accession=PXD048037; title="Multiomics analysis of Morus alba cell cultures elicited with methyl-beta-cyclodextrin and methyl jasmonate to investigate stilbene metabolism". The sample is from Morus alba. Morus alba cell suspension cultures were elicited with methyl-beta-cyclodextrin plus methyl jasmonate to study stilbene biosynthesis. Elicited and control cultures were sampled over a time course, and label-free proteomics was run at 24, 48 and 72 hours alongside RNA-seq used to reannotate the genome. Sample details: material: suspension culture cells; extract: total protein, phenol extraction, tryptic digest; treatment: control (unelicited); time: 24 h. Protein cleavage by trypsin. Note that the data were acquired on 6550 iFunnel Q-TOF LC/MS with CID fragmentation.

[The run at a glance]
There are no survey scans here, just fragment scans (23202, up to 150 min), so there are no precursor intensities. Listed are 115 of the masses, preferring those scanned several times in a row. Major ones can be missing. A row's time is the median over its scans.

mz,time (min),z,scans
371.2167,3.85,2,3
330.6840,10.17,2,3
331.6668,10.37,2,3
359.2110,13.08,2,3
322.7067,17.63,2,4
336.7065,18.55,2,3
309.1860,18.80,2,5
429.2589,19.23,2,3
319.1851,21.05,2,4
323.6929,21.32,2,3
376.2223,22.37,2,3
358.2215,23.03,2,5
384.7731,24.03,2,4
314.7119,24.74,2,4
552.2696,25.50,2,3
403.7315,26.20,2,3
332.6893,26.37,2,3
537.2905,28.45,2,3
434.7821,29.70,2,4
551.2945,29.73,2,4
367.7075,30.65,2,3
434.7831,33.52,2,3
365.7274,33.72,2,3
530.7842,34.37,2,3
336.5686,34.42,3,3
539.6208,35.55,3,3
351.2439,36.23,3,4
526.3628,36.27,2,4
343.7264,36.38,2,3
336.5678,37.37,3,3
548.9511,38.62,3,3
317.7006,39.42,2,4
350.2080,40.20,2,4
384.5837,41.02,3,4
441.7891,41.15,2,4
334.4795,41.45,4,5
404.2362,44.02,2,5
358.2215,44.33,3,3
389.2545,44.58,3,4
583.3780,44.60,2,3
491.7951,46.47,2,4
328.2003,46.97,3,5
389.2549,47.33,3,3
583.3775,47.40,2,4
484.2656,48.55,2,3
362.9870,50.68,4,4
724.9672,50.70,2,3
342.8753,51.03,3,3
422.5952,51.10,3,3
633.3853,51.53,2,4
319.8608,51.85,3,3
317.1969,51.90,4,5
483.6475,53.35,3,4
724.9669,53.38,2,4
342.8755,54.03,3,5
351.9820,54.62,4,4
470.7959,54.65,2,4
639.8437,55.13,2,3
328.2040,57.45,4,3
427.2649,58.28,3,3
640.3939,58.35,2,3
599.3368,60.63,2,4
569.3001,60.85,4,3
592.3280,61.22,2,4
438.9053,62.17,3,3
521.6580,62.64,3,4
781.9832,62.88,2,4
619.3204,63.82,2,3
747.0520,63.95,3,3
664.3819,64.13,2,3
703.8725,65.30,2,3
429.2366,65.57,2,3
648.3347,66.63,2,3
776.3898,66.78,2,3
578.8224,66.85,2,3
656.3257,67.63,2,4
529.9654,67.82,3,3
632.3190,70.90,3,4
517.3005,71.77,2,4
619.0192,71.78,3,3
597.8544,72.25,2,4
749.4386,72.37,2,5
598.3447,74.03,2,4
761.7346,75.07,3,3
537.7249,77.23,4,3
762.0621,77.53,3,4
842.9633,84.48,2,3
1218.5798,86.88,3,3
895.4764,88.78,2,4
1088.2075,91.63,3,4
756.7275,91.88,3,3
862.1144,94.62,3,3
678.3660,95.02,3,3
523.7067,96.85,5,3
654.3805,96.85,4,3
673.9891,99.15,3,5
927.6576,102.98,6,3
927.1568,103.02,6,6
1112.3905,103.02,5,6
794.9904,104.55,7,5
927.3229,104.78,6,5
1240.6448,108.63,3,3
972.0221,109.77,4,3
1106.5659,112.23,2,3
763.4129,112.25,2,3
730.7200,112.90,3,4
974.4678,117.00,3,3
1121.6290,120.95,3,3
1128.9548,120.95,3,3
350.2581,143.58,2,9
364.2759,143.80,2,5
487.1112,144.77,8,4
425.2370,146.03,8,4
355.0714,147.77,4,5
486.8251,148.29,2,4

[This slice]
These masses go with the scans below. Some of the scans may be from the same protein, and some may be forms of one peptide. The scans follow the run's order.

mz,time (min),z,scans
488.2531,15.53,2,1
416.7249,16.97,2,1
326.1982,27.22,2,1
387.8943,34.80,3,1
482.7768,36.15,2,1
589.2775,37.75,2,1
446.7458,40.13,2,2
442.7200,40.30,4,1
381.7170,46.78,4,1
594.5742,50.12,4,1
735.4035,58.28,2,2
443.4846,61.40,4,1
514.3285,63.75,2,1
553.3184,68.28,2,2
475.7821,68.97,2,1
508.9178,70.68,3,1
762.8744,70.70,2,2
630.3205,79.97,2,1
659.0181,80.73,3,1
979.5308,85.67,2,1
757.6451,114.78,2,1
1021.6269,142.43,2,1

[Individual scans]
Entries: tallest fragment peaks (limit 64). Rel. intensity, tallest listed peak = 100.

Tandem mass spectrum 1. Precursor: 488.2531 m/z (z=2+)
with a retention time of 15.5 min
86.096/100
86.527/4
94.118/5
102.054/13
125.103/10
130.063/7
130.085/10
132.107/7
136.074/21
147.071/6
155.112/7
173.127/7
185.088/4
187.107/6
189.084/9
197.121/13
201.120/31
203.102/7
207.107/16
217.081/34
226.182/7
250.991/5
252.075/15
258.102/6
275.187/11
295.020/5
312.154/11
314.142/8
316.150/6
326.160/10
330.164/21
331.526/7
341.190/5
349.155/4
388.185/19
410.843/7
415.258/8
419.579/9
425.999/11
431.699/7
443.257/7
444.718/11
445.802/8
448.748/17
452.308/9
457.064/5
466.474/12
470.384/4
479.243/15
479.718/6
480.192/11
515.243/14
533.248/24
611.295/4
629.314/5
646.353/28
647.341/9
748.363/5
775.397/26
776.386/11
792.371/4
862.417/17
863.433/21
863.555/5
Candidates, best first: {"LSEIEQEK": "very likely, 90%"}
From: Aldo-keto reductase family 4 member C10 (L484_016980, W9QG57, Morus notabilis)
Fragment annotation:
ion	m/z
Imm-L/I	86.096
Imm-E	102.054
y1-NH3	130.085
a2	173.127
b2	201.120
int. SE	217.081
b3-H2O	312.154
b3	330.164
a4	415.258
b4	443.257
prec-H2O^2	479.243
y4-H2O	515.243
y4	533.248
y5-NH3	629.314
y5	646.353
y6	775.397
y7	862.417

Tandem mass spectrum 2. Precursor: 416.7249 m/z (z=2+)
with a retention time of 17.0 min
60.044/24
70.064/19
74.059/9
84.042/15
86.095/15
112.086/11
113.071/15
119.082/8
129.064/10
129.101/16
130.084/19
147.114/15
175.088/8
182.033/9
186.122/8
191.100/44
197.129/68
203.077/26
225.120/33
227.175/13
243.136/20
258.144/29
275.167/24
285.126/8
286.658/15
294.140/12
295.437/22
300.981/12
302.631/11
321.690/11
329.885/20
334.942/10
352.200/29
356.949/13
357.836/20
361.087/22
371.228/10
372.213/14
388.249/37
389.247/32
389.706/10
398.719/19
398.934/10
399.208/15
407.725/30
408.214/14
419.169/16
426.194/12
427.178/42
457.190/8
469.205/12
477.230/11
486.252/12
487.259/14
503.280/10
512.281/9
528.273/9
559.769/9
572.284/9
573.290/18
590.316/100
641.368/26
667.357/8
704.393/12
Candidates, best first: {"ELSDLQK": "near certain, 99%"}
From: Pyrophosphate--fructose 6-phosphate 1-phosphotransferase subunit alpha (PFP-ALPHA, W9QWQ4, Morus notabilis)
Fragment annotation:
ion	m/z
Imm-S	60.044
Imm-L/I	86.095
y1-H2O	129.101
y1-NH3	130.084
y1	147.114
b2-H2O	225.120
b2	243.136
y2-NH3	258.144
y2	275.167
y5-H2O^2	286.658
y6^2	352.200
y3-NH3	371.228
y3	388.249
prec-H2O^2	407.725
prec-NH3^2	408.214
b4-H2O	427.178
y4-NH3	486.252
y4	503.280
y5-NH3	573.290
y5	590.316

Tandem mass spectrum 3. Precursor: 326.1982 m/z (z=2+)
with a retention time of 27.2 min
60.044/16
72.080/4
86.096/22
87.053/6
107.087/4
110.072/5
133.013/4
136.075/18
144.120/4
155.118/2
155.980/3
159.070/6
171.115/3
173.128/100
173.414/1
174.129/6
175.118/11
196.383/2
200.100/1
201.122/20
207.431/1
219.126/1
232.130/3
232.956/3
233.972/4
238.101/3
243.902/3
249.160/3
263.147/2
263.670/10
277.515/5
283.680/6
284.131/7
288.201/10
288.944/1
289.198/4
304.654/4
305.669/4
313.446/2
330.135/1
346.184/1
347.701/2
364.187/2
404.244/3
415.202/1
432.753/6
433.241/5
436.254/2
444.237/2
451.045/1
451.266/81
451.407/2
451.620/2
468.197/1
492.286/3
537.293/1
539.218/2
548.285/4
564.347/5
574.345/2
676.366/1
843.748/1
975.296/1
Candidates, best first: unidentified

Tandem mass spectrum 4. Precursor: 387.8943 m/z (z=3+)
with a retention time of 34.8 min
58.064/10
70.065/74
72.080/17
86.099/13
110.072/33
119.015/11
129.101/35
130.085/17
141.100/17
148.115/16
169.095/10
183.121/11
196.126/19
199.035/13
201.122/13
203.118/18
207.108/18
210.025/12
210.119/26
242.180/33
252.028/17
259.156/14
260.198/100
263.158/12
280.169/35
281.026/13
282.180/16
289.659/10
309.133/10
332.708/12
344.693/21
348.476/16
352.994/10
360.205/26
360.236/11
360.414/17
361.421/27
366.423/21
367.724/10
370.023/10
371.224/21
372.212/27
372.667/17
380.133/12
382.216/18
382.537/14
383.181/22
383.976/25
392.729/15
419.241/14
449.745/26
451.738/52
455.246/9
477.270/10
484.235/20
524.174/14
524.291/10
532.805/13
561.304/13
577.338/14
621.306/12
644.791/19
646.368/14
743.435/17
Candidates, best first: {"PAIHPATVDLK": "near certain, 99%"}
From: Pyrophosphate--fructose 6-phosphate 1-phosphotransferase subunit alpha (PFP-ALPHA, W9QWQ4, Morus notabilis)
Fragment annotation:
ion	m/z
Imm-P	70.065
Imm-V	72.080
Imm-L/I	86.099
Imm-H	110.072
y1-H2O	129.101
y1-NH3	130.085
a2	141.100
b2	169.095
b4-H2O^2	201.122
y2	260.198
b3	282.180
b7^2	344.693
y7^2	372.212
prec-NH3^3	382.216
b4	419.241
b9^2	451.738
int. PATVD	484.235
y10-NH3^2	524.291
y10^2	532.805
y6	646.368
y7	743.435

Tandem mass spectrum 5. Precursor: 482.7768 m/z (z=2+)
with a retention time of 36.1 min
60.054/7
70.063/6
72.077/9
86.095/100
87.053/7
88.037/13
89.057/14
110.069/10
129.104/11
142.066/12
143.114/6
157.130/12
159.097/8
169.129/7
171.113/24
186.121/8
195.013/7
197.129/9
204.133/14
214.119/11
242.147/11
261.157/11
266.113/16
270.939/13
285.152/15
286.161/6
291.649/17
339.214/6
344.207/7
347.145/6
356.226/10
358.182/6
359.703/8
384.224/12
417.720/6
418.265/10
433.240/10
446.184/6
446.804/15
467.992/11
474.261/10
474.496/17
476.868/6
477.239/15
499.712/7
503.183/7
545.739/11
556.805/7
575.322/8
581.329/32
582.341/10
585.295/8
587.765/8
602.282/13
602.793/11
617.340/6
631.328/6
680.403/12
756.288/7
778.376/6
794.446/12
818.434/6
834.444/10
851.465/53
Candidates, best first: {"IGYVNTGLK": "very likely, 95%"}
From: RING-type E3 ubiquitin transferase (L484_013266, W9ST41, Morus notabilis)
Fragment annotation:
ion	m/z
Imm-L/I	86.095
b2	171.113
y8-NH3^2	417.720
y4	418.265
b4	433.240
prec-NH3^2	474.261
y7	794.446
b8	818.434
y8-NH3	834.444
y8	851.465

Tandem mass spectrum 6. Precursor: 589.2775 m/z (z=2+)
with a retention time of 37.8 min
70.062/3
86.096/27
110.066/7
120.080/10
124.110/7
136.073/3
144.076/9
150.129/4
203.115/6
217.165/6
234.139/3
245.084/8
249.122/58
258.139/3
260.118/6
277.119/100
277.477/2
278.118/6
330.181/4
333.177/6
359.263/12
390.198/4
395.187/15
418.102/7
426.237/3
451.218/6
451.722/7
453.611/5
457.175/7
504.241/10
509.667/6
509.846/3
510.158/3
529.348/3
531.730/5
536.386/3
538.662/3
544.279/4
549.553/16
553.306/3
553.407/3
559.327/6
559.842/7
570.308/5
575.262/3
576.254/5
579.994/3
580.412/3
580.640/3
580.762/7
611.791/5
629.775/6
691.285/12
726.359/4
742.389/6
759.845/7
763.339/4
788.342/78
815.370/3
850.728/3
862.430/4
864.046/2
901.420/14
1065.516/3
Candidates, best first: {"FEIPDNEADK": "very likely, 90%"}
From: Acyl carrier protein (L484_005582, W9RQC9, Morus notabilis)
Fragment annotation:
ion	m/z
Imm-L/I	86.096
Imm-F	120.080
a2	249.122
b2	277.119
y3	333.177
b3	390.198
y8^2	451.218
y8^2 M+1	451.722
y5	576.254
prec-NH3^2	580.762
y6	691.285
y7	788.342
y8	901.420

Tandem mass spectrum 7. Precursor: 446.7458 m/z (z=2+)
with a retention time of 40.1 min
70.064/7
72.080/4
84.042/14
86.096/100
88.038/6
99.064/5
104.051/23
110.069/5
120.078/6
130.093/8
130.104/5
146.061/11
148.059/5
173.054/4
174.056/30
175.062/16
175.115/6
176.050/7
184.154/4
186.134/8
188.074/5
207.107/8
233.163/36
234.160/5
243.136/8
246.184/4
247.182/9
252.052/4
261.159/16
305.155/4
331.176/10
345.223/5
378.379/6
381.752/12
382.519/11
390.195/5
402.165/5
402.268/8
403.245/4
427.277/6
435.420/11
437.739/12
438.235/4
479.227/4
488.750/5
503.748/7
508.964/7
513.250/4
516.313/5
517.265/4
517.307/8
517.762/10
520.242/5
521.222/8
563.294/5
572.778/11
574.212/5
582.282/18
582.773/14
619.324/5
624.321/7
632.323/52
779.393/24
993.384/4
Candidates, best first: {"LFDDGVVK": "very likely, 95%"}
From: Aldo-keto reductase family 4 member C10 (L484_016980, W9QG57, Morus notabilis)
Fragment annotation:
ion	m/z
Imm-V	72.080
Imm-L/I	86.096
Imm-D	88.038
Imm-F	120.078
int. DG	173.054
a2	233.163
y2	246.184
b2	261.159
y7^2	390.195
y4	402.268
prec-H2O^2	437.739
prec-NH3^2	438.235
y5	517.307
y6	632.323
y7	779.393

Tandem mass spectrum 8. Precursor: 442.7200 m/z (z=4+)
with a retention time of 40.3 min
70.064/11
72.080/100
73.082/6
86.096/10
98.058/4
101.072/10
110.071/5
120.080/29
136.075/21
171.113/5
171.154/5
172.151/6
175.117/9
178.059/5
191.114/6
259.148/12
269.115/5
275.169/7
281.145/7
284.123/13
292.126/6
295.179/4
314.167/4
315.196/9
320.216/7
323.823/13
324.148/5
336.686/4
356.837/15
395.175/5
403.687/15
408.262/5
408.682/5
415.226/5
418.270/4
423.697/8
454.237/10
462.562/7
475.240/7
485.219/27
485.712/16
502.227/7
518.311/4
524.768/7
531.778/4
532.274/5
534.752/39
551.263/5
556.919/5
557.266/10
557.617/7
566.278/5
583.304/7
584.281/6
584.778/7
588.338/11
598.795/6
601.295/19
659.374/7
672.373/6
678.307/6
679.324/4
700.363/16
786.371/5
Candidates, best first: {"VPADAFVVYQGHHGDR": "near certain, 99%"}
From: NADH dehydrogenase [ubiquinone] iron-sulfur protein 1 (L484_004948, W9RU22, Morus notabilis)
Fragment annotation:
ion	m/z
Imm-P	70.064
Imm-V	72.080
Imm-V M+1	73.082
Imm-Q	101.072
Imm-H	110.071
Imm-F	120.080
Imm-Y	136.075
y1	175.117
int. PAD	284.123
y9^3	356.837
y7-NH3^2	395.175
y7^2	403.687
y12^3	462.562
y8^2	485.219
int. PADAF	502.227
y9^2	534.752
y10^2	584.281
y10^2 M+1	584.778
b6	601.295
a7	672.373
y6	678.307
b7	700.363
y14^2	786.371

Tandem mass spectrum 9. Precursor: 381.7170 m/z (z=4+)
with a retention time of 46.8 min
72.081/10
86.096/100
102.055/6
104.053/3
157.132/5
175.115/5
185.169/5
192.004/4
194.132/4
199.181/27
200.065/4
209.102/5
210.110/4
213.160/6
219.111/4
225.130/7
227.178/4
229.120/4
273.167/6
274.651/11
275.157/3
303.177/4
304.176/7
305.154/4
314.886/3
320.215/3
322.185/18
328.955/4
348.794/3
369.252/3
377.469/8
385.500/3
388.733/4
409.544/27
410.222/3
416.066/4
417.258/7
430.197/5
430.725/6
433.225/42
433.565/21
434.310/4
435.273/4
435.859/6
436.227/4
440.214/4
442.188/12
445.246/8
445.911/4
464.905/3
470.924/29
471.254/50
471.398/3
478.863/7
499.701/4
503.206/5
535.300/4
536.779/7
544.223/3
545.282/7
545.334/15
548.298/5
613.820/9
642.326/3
Candidates, best first: {"LLAHLVEAEMNKR": "very likely, 95%"}
From: Pyrophosphate--fructose 6-phosphate 1-phosphotransferase subunit alpha (PFP-ALPHA, W9QWQ4, Morus notabilis)
Fragment annotation:
ion	m/z
Imm-V	72.081
Imm-L/I	86.096
Imm-E	102.055
Imm-M	104.053
y1	175.115
a2	199.181
int. AH	209.102
int. LV	213.160
b2	227.178
y4^2	274.651
int. LAH	322.185
b7^2	388.733
y10^3	409.544
y3	417.258
y11^3	433.225
b4	435.273
y12^3	470.924
y9-NH3^2	536.779
y9^2	545.282
y4	548.298
y10^2	613.820

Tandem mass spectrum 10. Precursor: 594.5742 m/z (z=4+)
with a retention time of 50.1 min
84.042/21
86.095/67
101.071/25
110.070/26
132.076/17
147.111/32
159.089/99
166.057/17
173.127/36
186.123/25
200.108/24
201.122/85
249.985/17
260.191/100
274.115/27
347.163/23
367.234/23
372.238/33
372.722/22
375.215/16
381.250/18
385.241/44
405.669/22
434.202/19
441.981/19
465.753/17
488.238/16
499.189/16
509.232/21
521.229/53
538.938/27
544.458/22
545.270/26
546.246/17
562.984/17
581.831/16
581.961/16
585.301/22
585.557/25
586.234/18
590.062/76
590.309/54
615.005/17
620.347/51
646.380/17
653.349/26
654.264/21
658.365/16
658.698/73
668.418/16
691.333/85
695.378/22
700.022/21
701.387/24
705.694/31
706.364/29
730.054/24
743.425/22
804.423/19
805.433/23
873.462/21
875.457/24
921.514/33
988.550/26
Candidates, best first: {"WSQNPGASSIGKPAIHPATVDLK picked at isotope +1": "long shot, 35%"}
From: Pyrophosphate--fructose 6-phosphate 1-phosphotransferase subunit alpha (PFP-ALPHA, W9QWQ4, Morus notabilis), if the peptide is right
Fragment annotation:
ion	m/z
Imm-Q-NH3	84.042
Imm-L/I	86.095
Imm-Q	101.071
Imm-H	110.070
y1	147.111
Imm-W	159.089
y2	260.191
b2	274.115
y3	375.215
b4-NH3	499.189
prec-NH3^4	590.062
prec-NH3^4 M+1	590.309
y19^3	620.347
y6	646.380
y20^3	658.365
y20^3 M+1	658.698
b14^2	691.333
b21^3	705.694
y22^3	730.054
y7	743.425
y19-NH3^2	921.514

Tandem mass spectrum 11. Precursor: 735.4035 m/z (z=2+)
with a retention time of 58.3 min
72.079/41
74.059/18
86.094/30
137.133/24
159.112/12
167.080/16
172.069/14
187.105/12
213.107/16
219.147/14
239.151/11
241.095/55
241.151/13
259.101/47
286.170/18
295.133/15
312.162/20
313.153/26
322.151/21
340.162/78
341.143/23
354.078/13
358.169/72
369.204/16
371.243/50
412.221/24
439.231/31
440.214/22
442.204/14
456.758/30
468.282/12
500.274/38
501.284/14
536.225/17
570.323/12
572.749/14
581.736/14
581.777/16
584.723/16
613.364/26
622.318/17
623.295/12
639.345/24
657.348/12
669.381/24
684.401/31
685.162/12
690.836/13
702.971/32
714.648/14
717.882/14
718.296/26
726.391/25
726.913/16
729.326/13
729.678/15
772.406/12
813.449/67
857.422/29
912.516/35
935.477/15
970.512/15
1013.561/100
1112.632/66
Candidates, best first: {"GNSVVTVEALEPVR": "near certain, 99%"}
From: Small nuclear ribonucleoprotein G (L484_019147, W9RGQ3, Morus notabilis)
Fragment annotation:
ion	m/z
Imm-V	72.079
Imm-T	74.059
Imm-L/I	86.094
int. SV-CO	159.112
b2	172.069
int. SV	187.105
b3-H2O	241.095
b3	259.101
b4-H2O	340.162
b4-NH3	341.143
b4	358.169
y3	371.243
b5-H2O	439.231
b5-NH3	440.214
y8^2	456.758
y4	500.274
y5	613.364
b7-H2O	639.345
b7	657.348
y6	684.401
prec-H2O^2	726.391
y7	813.449
b9	857.422
y8	912.516
b10	970.512
y9	1013.561
y10	1112.632

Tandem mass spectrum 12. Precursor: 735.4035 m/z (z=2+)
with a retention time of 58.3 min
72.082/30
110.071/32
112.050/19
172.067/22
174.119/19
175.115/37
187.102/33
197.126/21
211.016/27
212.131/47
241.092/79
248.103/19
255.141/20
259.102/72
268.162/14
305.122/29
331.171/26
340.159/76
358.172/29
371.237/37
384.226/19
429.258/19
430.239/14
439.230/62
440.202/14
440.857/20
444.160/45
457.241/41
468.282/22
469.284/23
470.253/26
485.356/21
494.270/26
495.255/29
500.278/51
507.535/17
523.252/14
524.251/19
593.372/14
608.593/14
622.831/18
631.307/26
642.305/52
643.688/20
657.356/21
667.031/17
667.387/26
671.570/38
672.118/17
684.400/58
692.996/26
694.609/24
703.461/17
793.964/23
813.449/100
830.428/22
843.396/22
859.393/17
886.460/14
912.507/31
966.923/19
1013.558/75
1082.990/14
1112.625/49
Same precursor as scan 11 and at about the same time. Recurring here: scan 11's b7, y3, y4, y6, y7, y8, y9 and y10.
Candidates, best first: {"GNSVVTVEALEPVR": "near certain, 99%"}
From: Small nuclear ribonucleoprotein G (L484_019147, W9RGQ3, Morus notabilis)
Fragment annotation:
ion	m/z
Imm-V	72.082
y1	175.115
int. PV	197.126
b3-H2O	241.092
b3	259.102
b4-H2O	340.159
b4	358.172
y3	371.237
b5-H2O	439.230
b5	457.241
y4	500.278
b7	657.356
y6-NH3	667.387
y6	684.400
y7	813.449
y8	912.507
y9	1013.558
y10	1112.625

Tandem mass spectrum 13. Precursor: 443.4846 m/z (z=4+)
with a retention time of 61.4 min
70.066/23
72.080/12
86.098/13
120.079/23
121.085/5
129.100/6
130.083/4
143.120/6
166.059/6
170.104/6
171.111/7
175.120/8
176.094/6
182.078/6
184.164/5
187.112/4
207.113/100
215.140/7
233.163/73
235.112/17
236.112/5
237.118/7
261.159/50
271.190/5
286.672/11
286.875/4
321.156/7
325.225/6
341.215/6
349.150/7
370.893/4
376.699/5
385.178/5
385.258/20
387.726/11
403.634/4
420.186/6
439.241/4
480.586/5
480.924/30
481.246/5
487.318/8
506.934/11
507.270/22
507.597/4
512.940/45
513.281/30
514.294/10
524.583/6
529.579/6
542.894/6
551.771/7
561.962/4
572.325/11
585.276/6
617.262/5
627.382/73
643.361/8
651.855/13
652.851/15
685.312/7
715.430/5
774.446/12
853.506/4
Candidates, best first: {"SFPHTYGQPLAHFLR": "near certain, 99%"}
From: Pyrophosphate--fructose 6-phosphate 1-phosphotransferase subunit alpha (PFP-ALPHA, W9QWQ4, Morus notabilis)
Fragment annotation:
ion	m/z
Imm-P	70.066
Imm-L/I	86.098
Imm-F	120.079
y1	175.120
a2	207.113
b2	235.112
y4^2	286.672
int. YGQ	349.150
y12^3	480.586
y13^3	512.940
y14^3	561.962
y4	572.325
y5	643.361
y11^2	651.855
y7	853.506

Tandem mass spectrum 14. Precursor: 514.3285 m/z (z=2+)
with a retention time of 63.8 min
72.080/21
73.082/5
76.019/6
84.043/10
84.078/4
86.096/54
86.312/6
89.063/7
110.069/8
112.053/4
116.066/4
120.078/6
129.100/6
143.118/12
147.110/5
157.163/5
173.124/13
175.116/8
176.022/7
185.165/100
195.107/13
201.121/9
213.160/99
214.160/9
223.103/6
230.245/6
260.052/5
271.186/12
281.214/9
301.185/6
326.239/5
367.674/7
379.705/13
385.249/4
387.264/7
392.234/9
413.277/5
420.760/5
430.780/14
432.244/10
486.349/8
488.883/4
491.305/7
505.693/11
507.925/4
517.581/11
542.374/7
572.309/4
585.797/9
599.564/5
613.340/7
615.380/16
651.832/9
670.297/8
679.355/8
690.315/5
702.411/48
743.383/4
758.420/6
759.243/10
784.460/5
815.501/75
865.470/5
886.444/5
Candidates, best first: {"VLISEVLVR": "near certain, 99%"}
From: Outer envelope protein 80 (L484_015267, W9RI83, Morus notabilis)
Fragment annotation:
ion	m/z
Imm-V	72.080
Imm-E-H2O	84.043
Imm-L/I	86.096
y1	175.116
a2	185.165
int. IS	201.121
b2	213.160
b3	326.239
y3	387.264
b4	413.277
y4	486.349
y5	615.380
y6	702.411
y7	815.501

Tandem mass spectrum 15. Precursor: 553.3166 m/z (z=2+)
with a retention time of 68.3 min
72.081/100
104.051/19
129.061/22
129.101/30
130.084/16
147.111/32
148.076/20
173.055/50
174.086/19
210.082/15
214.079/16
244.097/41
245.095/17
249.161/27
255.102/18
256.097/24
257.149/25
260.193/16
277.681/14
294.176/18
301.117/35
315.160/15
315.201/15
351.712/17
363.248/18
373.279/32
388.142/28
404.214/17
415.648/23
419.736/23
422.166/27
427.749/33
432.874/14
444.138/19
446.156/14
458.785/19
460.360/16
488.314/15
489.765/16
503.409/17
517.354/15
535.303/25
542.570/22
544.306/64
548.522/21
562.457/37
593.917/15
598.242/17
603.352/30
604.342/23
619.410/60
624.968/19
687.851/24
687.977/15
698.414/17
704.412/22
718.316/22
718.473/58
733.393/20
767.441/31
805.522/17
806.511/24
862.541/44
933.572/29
Candidates, best first: unassigned

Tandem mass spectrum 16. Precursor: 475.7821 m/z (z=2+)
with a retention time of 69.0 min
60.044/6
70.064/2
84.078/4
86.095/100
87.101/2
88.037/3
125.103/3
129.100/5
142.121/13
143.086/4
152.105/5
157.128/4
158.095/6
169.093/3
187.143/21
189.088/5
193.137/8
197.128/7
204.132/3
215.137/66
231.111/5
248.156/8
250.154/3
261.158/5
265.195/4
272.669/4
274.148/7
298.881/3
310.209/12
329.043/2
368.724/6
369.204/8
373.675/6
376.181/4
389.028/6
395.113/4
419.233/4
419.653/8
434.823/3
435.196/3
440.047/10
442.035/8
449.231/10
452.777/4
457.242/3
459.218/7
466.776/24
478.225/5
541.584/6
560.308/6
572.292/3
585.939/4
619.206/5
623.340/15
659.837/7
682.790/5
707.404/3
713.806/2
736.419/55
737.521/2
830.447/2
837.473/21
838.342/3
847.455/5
Candidates, best first: {"LTLFDITK": "very likely, 90%"}
From: Pyrophosphate--fructose 6-phosphate 1-phosphotransferase subunit alpha (PFP-ALPHA, W9QWQ4, Morus notabilis)
Fragment annotation:
ion	m/z
Imm-L/I	86.095
y1-H2O	129.100
a2	187.143
b2-H2O	197.128
b2	215.137
y2	248.156
int. LF	261.158
b3-H2O	310.209
int. LFD	376.181
y7^2	419.233
prec-H2O^2	466.776
y5	623.340
y6	736.419
y7	837.473

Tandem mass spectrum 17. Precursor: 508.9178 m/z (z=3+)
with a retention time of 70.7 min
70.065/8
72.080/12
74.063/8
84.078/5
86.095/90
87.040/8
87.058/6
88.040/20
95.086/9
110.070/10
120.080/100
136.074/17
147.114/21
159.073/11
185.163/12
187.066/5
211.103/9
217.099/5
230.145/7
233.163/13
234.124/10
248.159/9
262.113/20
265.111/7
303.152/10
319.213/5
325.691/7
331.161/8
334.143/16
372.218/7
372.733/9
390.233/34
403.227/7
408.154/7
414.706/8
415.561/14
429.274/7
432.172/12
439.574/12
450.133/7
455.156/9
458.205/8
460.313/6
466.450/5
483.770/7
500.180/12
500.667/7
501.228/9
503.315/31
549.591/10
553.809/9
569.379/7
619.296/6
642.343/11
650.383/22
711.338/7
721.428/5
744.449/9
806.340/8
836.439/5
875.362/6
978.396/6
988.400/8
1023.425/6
Candidates, best first: {"NFYTYDAFIAATK": "near certain, 99%"}
From: Endochitinase 1 (L484_014360, W9RW85, Morus notabilis)
Fragment annotation:
ion	m/z
Imm-L/I	86.095
Imm-D	88.040
Imm-F	120.080
Imm-Y	136.074
y1	147.114
y2-H2O	230.145
a2	234.124
y2	248.159
b2	262.113
y6^2	325.691
y4-H2O	372.218
y4	390.233
b3-NH3	408.154
y5	503.315
y6	650.383
y7	721.428
y8	836.439
b7	875.362

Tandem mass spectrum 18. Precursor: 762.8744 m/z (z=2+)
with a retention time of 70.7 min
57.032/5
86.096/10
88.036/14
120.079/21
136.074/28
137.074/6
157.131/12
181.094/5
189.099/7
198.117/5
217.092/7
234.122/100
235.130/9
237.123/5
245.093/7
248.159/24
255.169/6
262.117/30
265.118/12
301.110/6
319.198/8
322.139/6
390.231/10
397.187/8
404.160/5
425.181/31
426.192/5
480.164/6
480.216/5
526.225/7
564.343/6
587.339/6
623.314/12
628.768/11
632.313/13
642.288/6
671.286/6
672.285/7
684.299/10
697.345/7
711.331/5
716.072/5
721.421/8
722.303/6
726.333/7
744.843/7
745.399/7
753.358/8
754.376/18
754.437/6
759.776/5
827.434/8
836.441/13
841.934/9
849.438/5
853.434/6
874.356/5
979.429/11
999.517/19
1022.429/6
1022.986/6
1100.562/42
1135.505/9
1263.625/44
The same neutral mass as scan 17, at another charge and at about the same time. The peaks in common include scan 17's b2, y2, y4, y7 and y8.
Candidates, best first: {"NFYTYDAFIAATK": "near certain, 99%"}
From: Endochitinase 1 (L484_014360, W9RW85, Morus notabilis)
Fragment annotation:
ion	m/z
Imm-L/I	86.096
Imm-F	120.079
Imm-Y	136.074
a2	234.122
int. YT-CO	237.123
b2-NH3	245.093
y2	248.159
b2	262.117
int. YT	265.118
y3	319.198
y4	390.231
a3	397.187
b3	425.181
b4	526.225
y11-H2O^2	623.314
y11^2	632.313
b5-H2O	671.286
y12-NH3^2	697.345
y7	721.421
y8	836.441
y9	999.517
b8	1022.429
y10	1100.562
b9	1135.505
y11	1263.625

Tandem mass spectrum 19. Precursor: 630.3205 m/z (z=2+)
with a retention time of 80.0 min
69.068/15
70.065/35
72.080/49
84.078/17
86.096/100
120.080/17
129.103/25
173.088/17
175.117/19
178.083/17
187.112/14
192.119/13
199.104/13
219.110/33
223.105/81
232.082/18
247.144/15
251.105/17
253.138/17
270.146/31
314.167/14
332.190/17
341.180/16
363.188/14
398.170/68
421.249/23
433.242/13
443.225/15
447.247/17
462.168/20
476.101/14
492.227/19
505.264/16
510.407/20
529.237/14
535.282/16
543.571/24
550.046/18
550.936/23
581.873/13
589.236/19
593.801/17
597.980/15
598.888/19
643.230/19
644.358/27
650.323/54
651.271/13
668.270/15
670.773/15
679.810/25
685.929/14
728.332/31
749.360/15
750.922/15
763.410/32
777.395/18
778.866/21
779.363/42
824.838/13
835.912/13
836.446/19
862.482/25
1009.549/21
Candidates, best first: {"SYFVLNDVFR": "very likely, 90%"}
From: Ras GTPase-activating protein-binding protein 1 (L484_026432, W9QNW9, Morus notabilis)
Fragment annotation:
ion	m/z
Imm-V	72.080
Imm-L/I	86.096
Imm-F	120.080
y1	175.117
a2	223.105
b2	251.105
b3	398.170
y3	421.249
y5	650.323
y6	763.410
y7	862.482
y8	1009.549

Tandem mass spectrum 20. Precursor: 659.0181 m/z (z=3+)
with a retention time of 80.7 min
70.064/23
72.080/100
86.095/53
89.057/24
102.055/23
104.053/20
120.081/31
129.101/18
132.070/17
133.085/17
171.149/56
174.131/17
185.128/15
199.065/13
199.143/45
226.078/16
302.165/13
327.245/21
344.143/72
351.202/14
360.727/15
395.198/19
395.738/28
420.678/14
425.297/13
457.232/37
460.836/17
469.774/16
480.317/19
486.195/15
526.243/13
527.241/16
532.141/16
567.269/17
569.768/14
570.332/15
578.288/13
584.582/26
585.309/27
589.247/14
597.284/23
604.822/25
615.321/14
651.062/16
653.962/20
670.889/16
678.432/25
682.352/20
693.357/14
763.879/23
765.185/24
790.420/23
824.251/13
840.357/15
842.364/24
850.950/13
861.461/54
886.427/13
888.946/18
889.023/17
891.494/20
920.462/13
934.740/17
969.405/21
Candidates, best first: {"VVPILVGAVSAENEAMYGR": "very likely, 90%"}
From: Protein MEMO1 (L484_008520, W9RJB8, Morus notabilis)
Fragment annotation:
ion	m/z
Imm-P	70.064
Imm-V	72.080
Imm-L/I	86.095
Imm-E	102.055
Imm-M	104.053
a2	171.149
b2	199.143
y3	395.198
y7^2	420.678
int. PILVG	480.317
y4	526.243
y5	597.284
y7	840.357
y17^2	888.946
y8	969.405

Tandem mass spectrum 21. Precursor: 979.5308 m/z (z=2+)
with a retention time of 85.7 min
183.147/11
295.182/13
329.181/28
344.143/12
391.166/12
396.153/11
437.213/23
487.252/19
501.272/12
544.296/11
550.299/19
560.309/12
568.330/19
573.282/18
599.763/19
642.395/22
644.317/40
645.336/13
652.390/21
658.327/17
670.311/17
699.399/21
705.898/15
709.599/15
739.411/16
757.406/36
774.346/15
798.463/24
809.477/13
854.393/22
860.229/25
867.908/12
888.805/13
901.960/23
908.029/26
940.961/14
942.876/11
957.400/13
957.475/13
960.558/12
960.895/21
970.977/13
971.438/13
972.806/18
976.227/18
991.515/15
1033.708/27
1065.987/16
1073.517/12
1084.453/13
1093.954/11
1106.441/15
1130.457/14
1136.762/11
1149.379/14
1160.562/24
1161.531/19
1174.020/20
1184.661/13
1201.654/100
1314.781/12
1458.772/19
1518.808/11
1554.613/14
Candidates, best first: {"ALSEVSGIPLPYDSLGAIR": "toss-up, 60%"}
From: NADH dehydrogenase [ubiquinone] iron-sulfur protein 1 (L484_004948, W9RU22, Morus notabilis), if the peptide is right
Fragment annotation:
ion	m/z
int. SLGA	329.181
y9-H2O^2	487.252
y10-NH3^2	544.296
b7	644.317
b8	757.406
y9	991.515
y11	1201.654
y14	1458.772

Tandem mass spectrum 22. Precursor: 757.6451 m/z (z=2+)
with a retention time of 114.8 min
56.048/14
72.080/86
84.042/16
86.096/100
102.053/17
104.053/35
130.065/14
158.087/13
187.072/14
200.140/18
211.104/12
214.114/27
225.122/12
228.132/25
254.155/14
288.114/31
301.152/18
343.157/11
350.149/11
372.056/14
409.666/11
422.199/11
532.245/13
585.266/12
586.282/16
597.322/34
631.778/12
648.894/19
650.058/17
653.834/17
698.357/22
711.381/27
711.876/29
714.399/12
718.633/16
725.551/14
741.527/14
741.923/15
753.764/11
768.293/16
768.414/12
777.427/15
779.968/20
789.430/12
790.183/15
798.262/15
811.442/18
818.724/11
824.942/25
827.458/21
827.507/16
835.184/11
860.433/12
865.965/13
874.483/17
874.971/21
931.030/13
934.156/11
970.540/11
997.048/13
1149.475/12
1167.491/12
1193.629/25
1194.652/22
Candidates, best first: no reliable match

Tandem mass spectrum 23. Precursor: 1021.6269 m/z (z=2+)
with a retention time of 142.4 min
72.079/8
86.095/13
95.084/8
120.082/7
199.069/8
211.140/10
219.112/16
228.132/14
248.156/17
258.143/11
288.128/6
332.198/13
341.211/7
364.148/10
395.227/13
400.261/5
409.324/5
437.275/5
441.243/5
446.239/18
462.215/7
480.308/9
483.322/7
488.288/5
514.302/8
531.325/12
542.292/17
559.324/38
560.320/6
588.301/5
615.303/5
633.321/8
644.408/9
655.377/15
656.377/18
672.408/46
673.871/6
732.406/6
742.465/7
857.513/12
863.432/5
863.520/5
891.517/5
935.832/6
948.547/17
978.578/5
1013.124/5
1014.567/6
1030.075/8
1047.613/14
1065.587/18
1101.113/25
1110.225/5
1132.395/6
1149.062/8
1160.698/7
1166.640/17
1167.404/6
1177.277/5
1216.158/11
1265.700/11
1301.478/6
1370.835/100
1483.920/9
Candidates, best first: {"AFLNLIPLLVGNVGLIFTK": "near certain, 99%"}
From: 60S acidic ribosomal protein P0 (L484_026391, W9R644, Morus notabilis)
Fragment annotation:
ion	m/z
Imm-V	72.079
Imm-L/I	86.095
Imm-F	120.082
b2	219.112
int. LN	228.132
y2	248.156
b3	332.198
y3	395.227
b4	446.239
int. FLNL	488.288
a5	531.325
b5-NH3	542.292
b5	559.324
a6	644.408
b6-NH3	655.377
b6	672.408
y14^2	742.465
y8	891.517
y9	948.547
prec-NH3^2	1013.124
y10	1047.613
y11	1160.698
y13	1370.835
y14	1483.920

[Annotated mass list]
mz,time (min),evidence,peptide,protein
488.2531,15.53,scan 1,LSEIEQEK,Aldo-keto reductase family 4 member C10 (W9QG57)
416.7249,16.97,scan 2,ELSDLQK,PFP-ALPHA
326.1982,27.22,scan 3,unassigned,-
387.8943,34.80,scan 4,PAIHPATVDLK,PFP-ALPHA
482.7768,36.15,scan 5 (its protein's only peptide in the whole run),IGYVNTGLK,RING-type E3 ubiquitin transferase (W9ST41) (rests on one peptide)
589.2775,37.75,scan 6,FEIPDNEADK,Acyl carrier protein (W9RQC9)
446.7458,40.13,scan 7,LFDDGVVK,Aldo-keto reductase family 4 member C10 (W9QG57)
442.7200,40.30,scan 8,VPADAFVVYQGHHGDR,NADH dehydrogenase [ubiquinone] iron-sulfur protein 1 (W9RU22)
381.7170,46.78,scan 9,LLAHLVEAEMNKR,PFP-ALPHA
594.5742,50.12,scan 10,WSQNPGASSIGKPAIHPATVDLK picked at isotope +1 (only a guess),"PFP-ALPHA, if the peptide is right"
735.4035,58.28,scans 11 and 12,GNSVVTVEALEPVR,Small nuclear ribonucleoprotein G (W9RGQ3)
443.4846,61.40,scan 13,SFPHTYGQPLAHFLR,PFP-ALPHA
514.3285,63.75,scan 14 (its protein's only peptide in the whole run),VLISEVLVR,Outer envelope protein 80 (W9RI83) (rests on one peptide)
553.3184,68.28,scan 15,unassigned,-
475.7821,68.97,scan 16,LTLFDITK,PFP-ALPHA
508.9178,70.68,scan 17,NFYTYDAFIAATK,Endochitinase 1 (W9RW85)
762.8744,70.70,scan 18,NFYTYDAFIAATK,Endochitinase 1 (W9RW85)
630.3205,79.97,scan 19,SYFVLNDVFR,Ras GTPase-activating protein-binding protein 1 (W9QNW9)
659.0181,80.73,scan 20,VVPILVGAVSAENEAMYGR,Protein MEMO1 (W9RJB8)
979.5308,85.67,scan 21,ALSEVSGIPLPYDSLGAIR (uncertain),"NADH dehydrogenase [ubiquinone] iron-sulfur protein 1 (W9RU22), if the peptide is right"
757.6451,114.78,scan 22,unassigned,-
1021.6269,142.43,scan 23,AFLNLIPLLVGNVGLIFTK,60S acidic ribosomal protein P0 (W9R644)

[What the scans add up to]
- Scans 1 and 7: 2 peptides of Aldo-keto reductase family 4 member C10 (L484_016980, W9QG57, Morus notabilis). These scans cover residues 64-71 and 274-281 of its 307 residues.
- Scans 2, 4, 9, 13 and 16: 5 peptides of Pyrophosphate--fructose 6-phosphate 1-phosphotransferase subunit alpha (PFP-ALPHA, W9QWQ4, Morus notabilis). These scans cover residues 10-16, 56-70, 296-303, 412-424 and 519-529 of its 631 residues. Scan 10 may belong here too.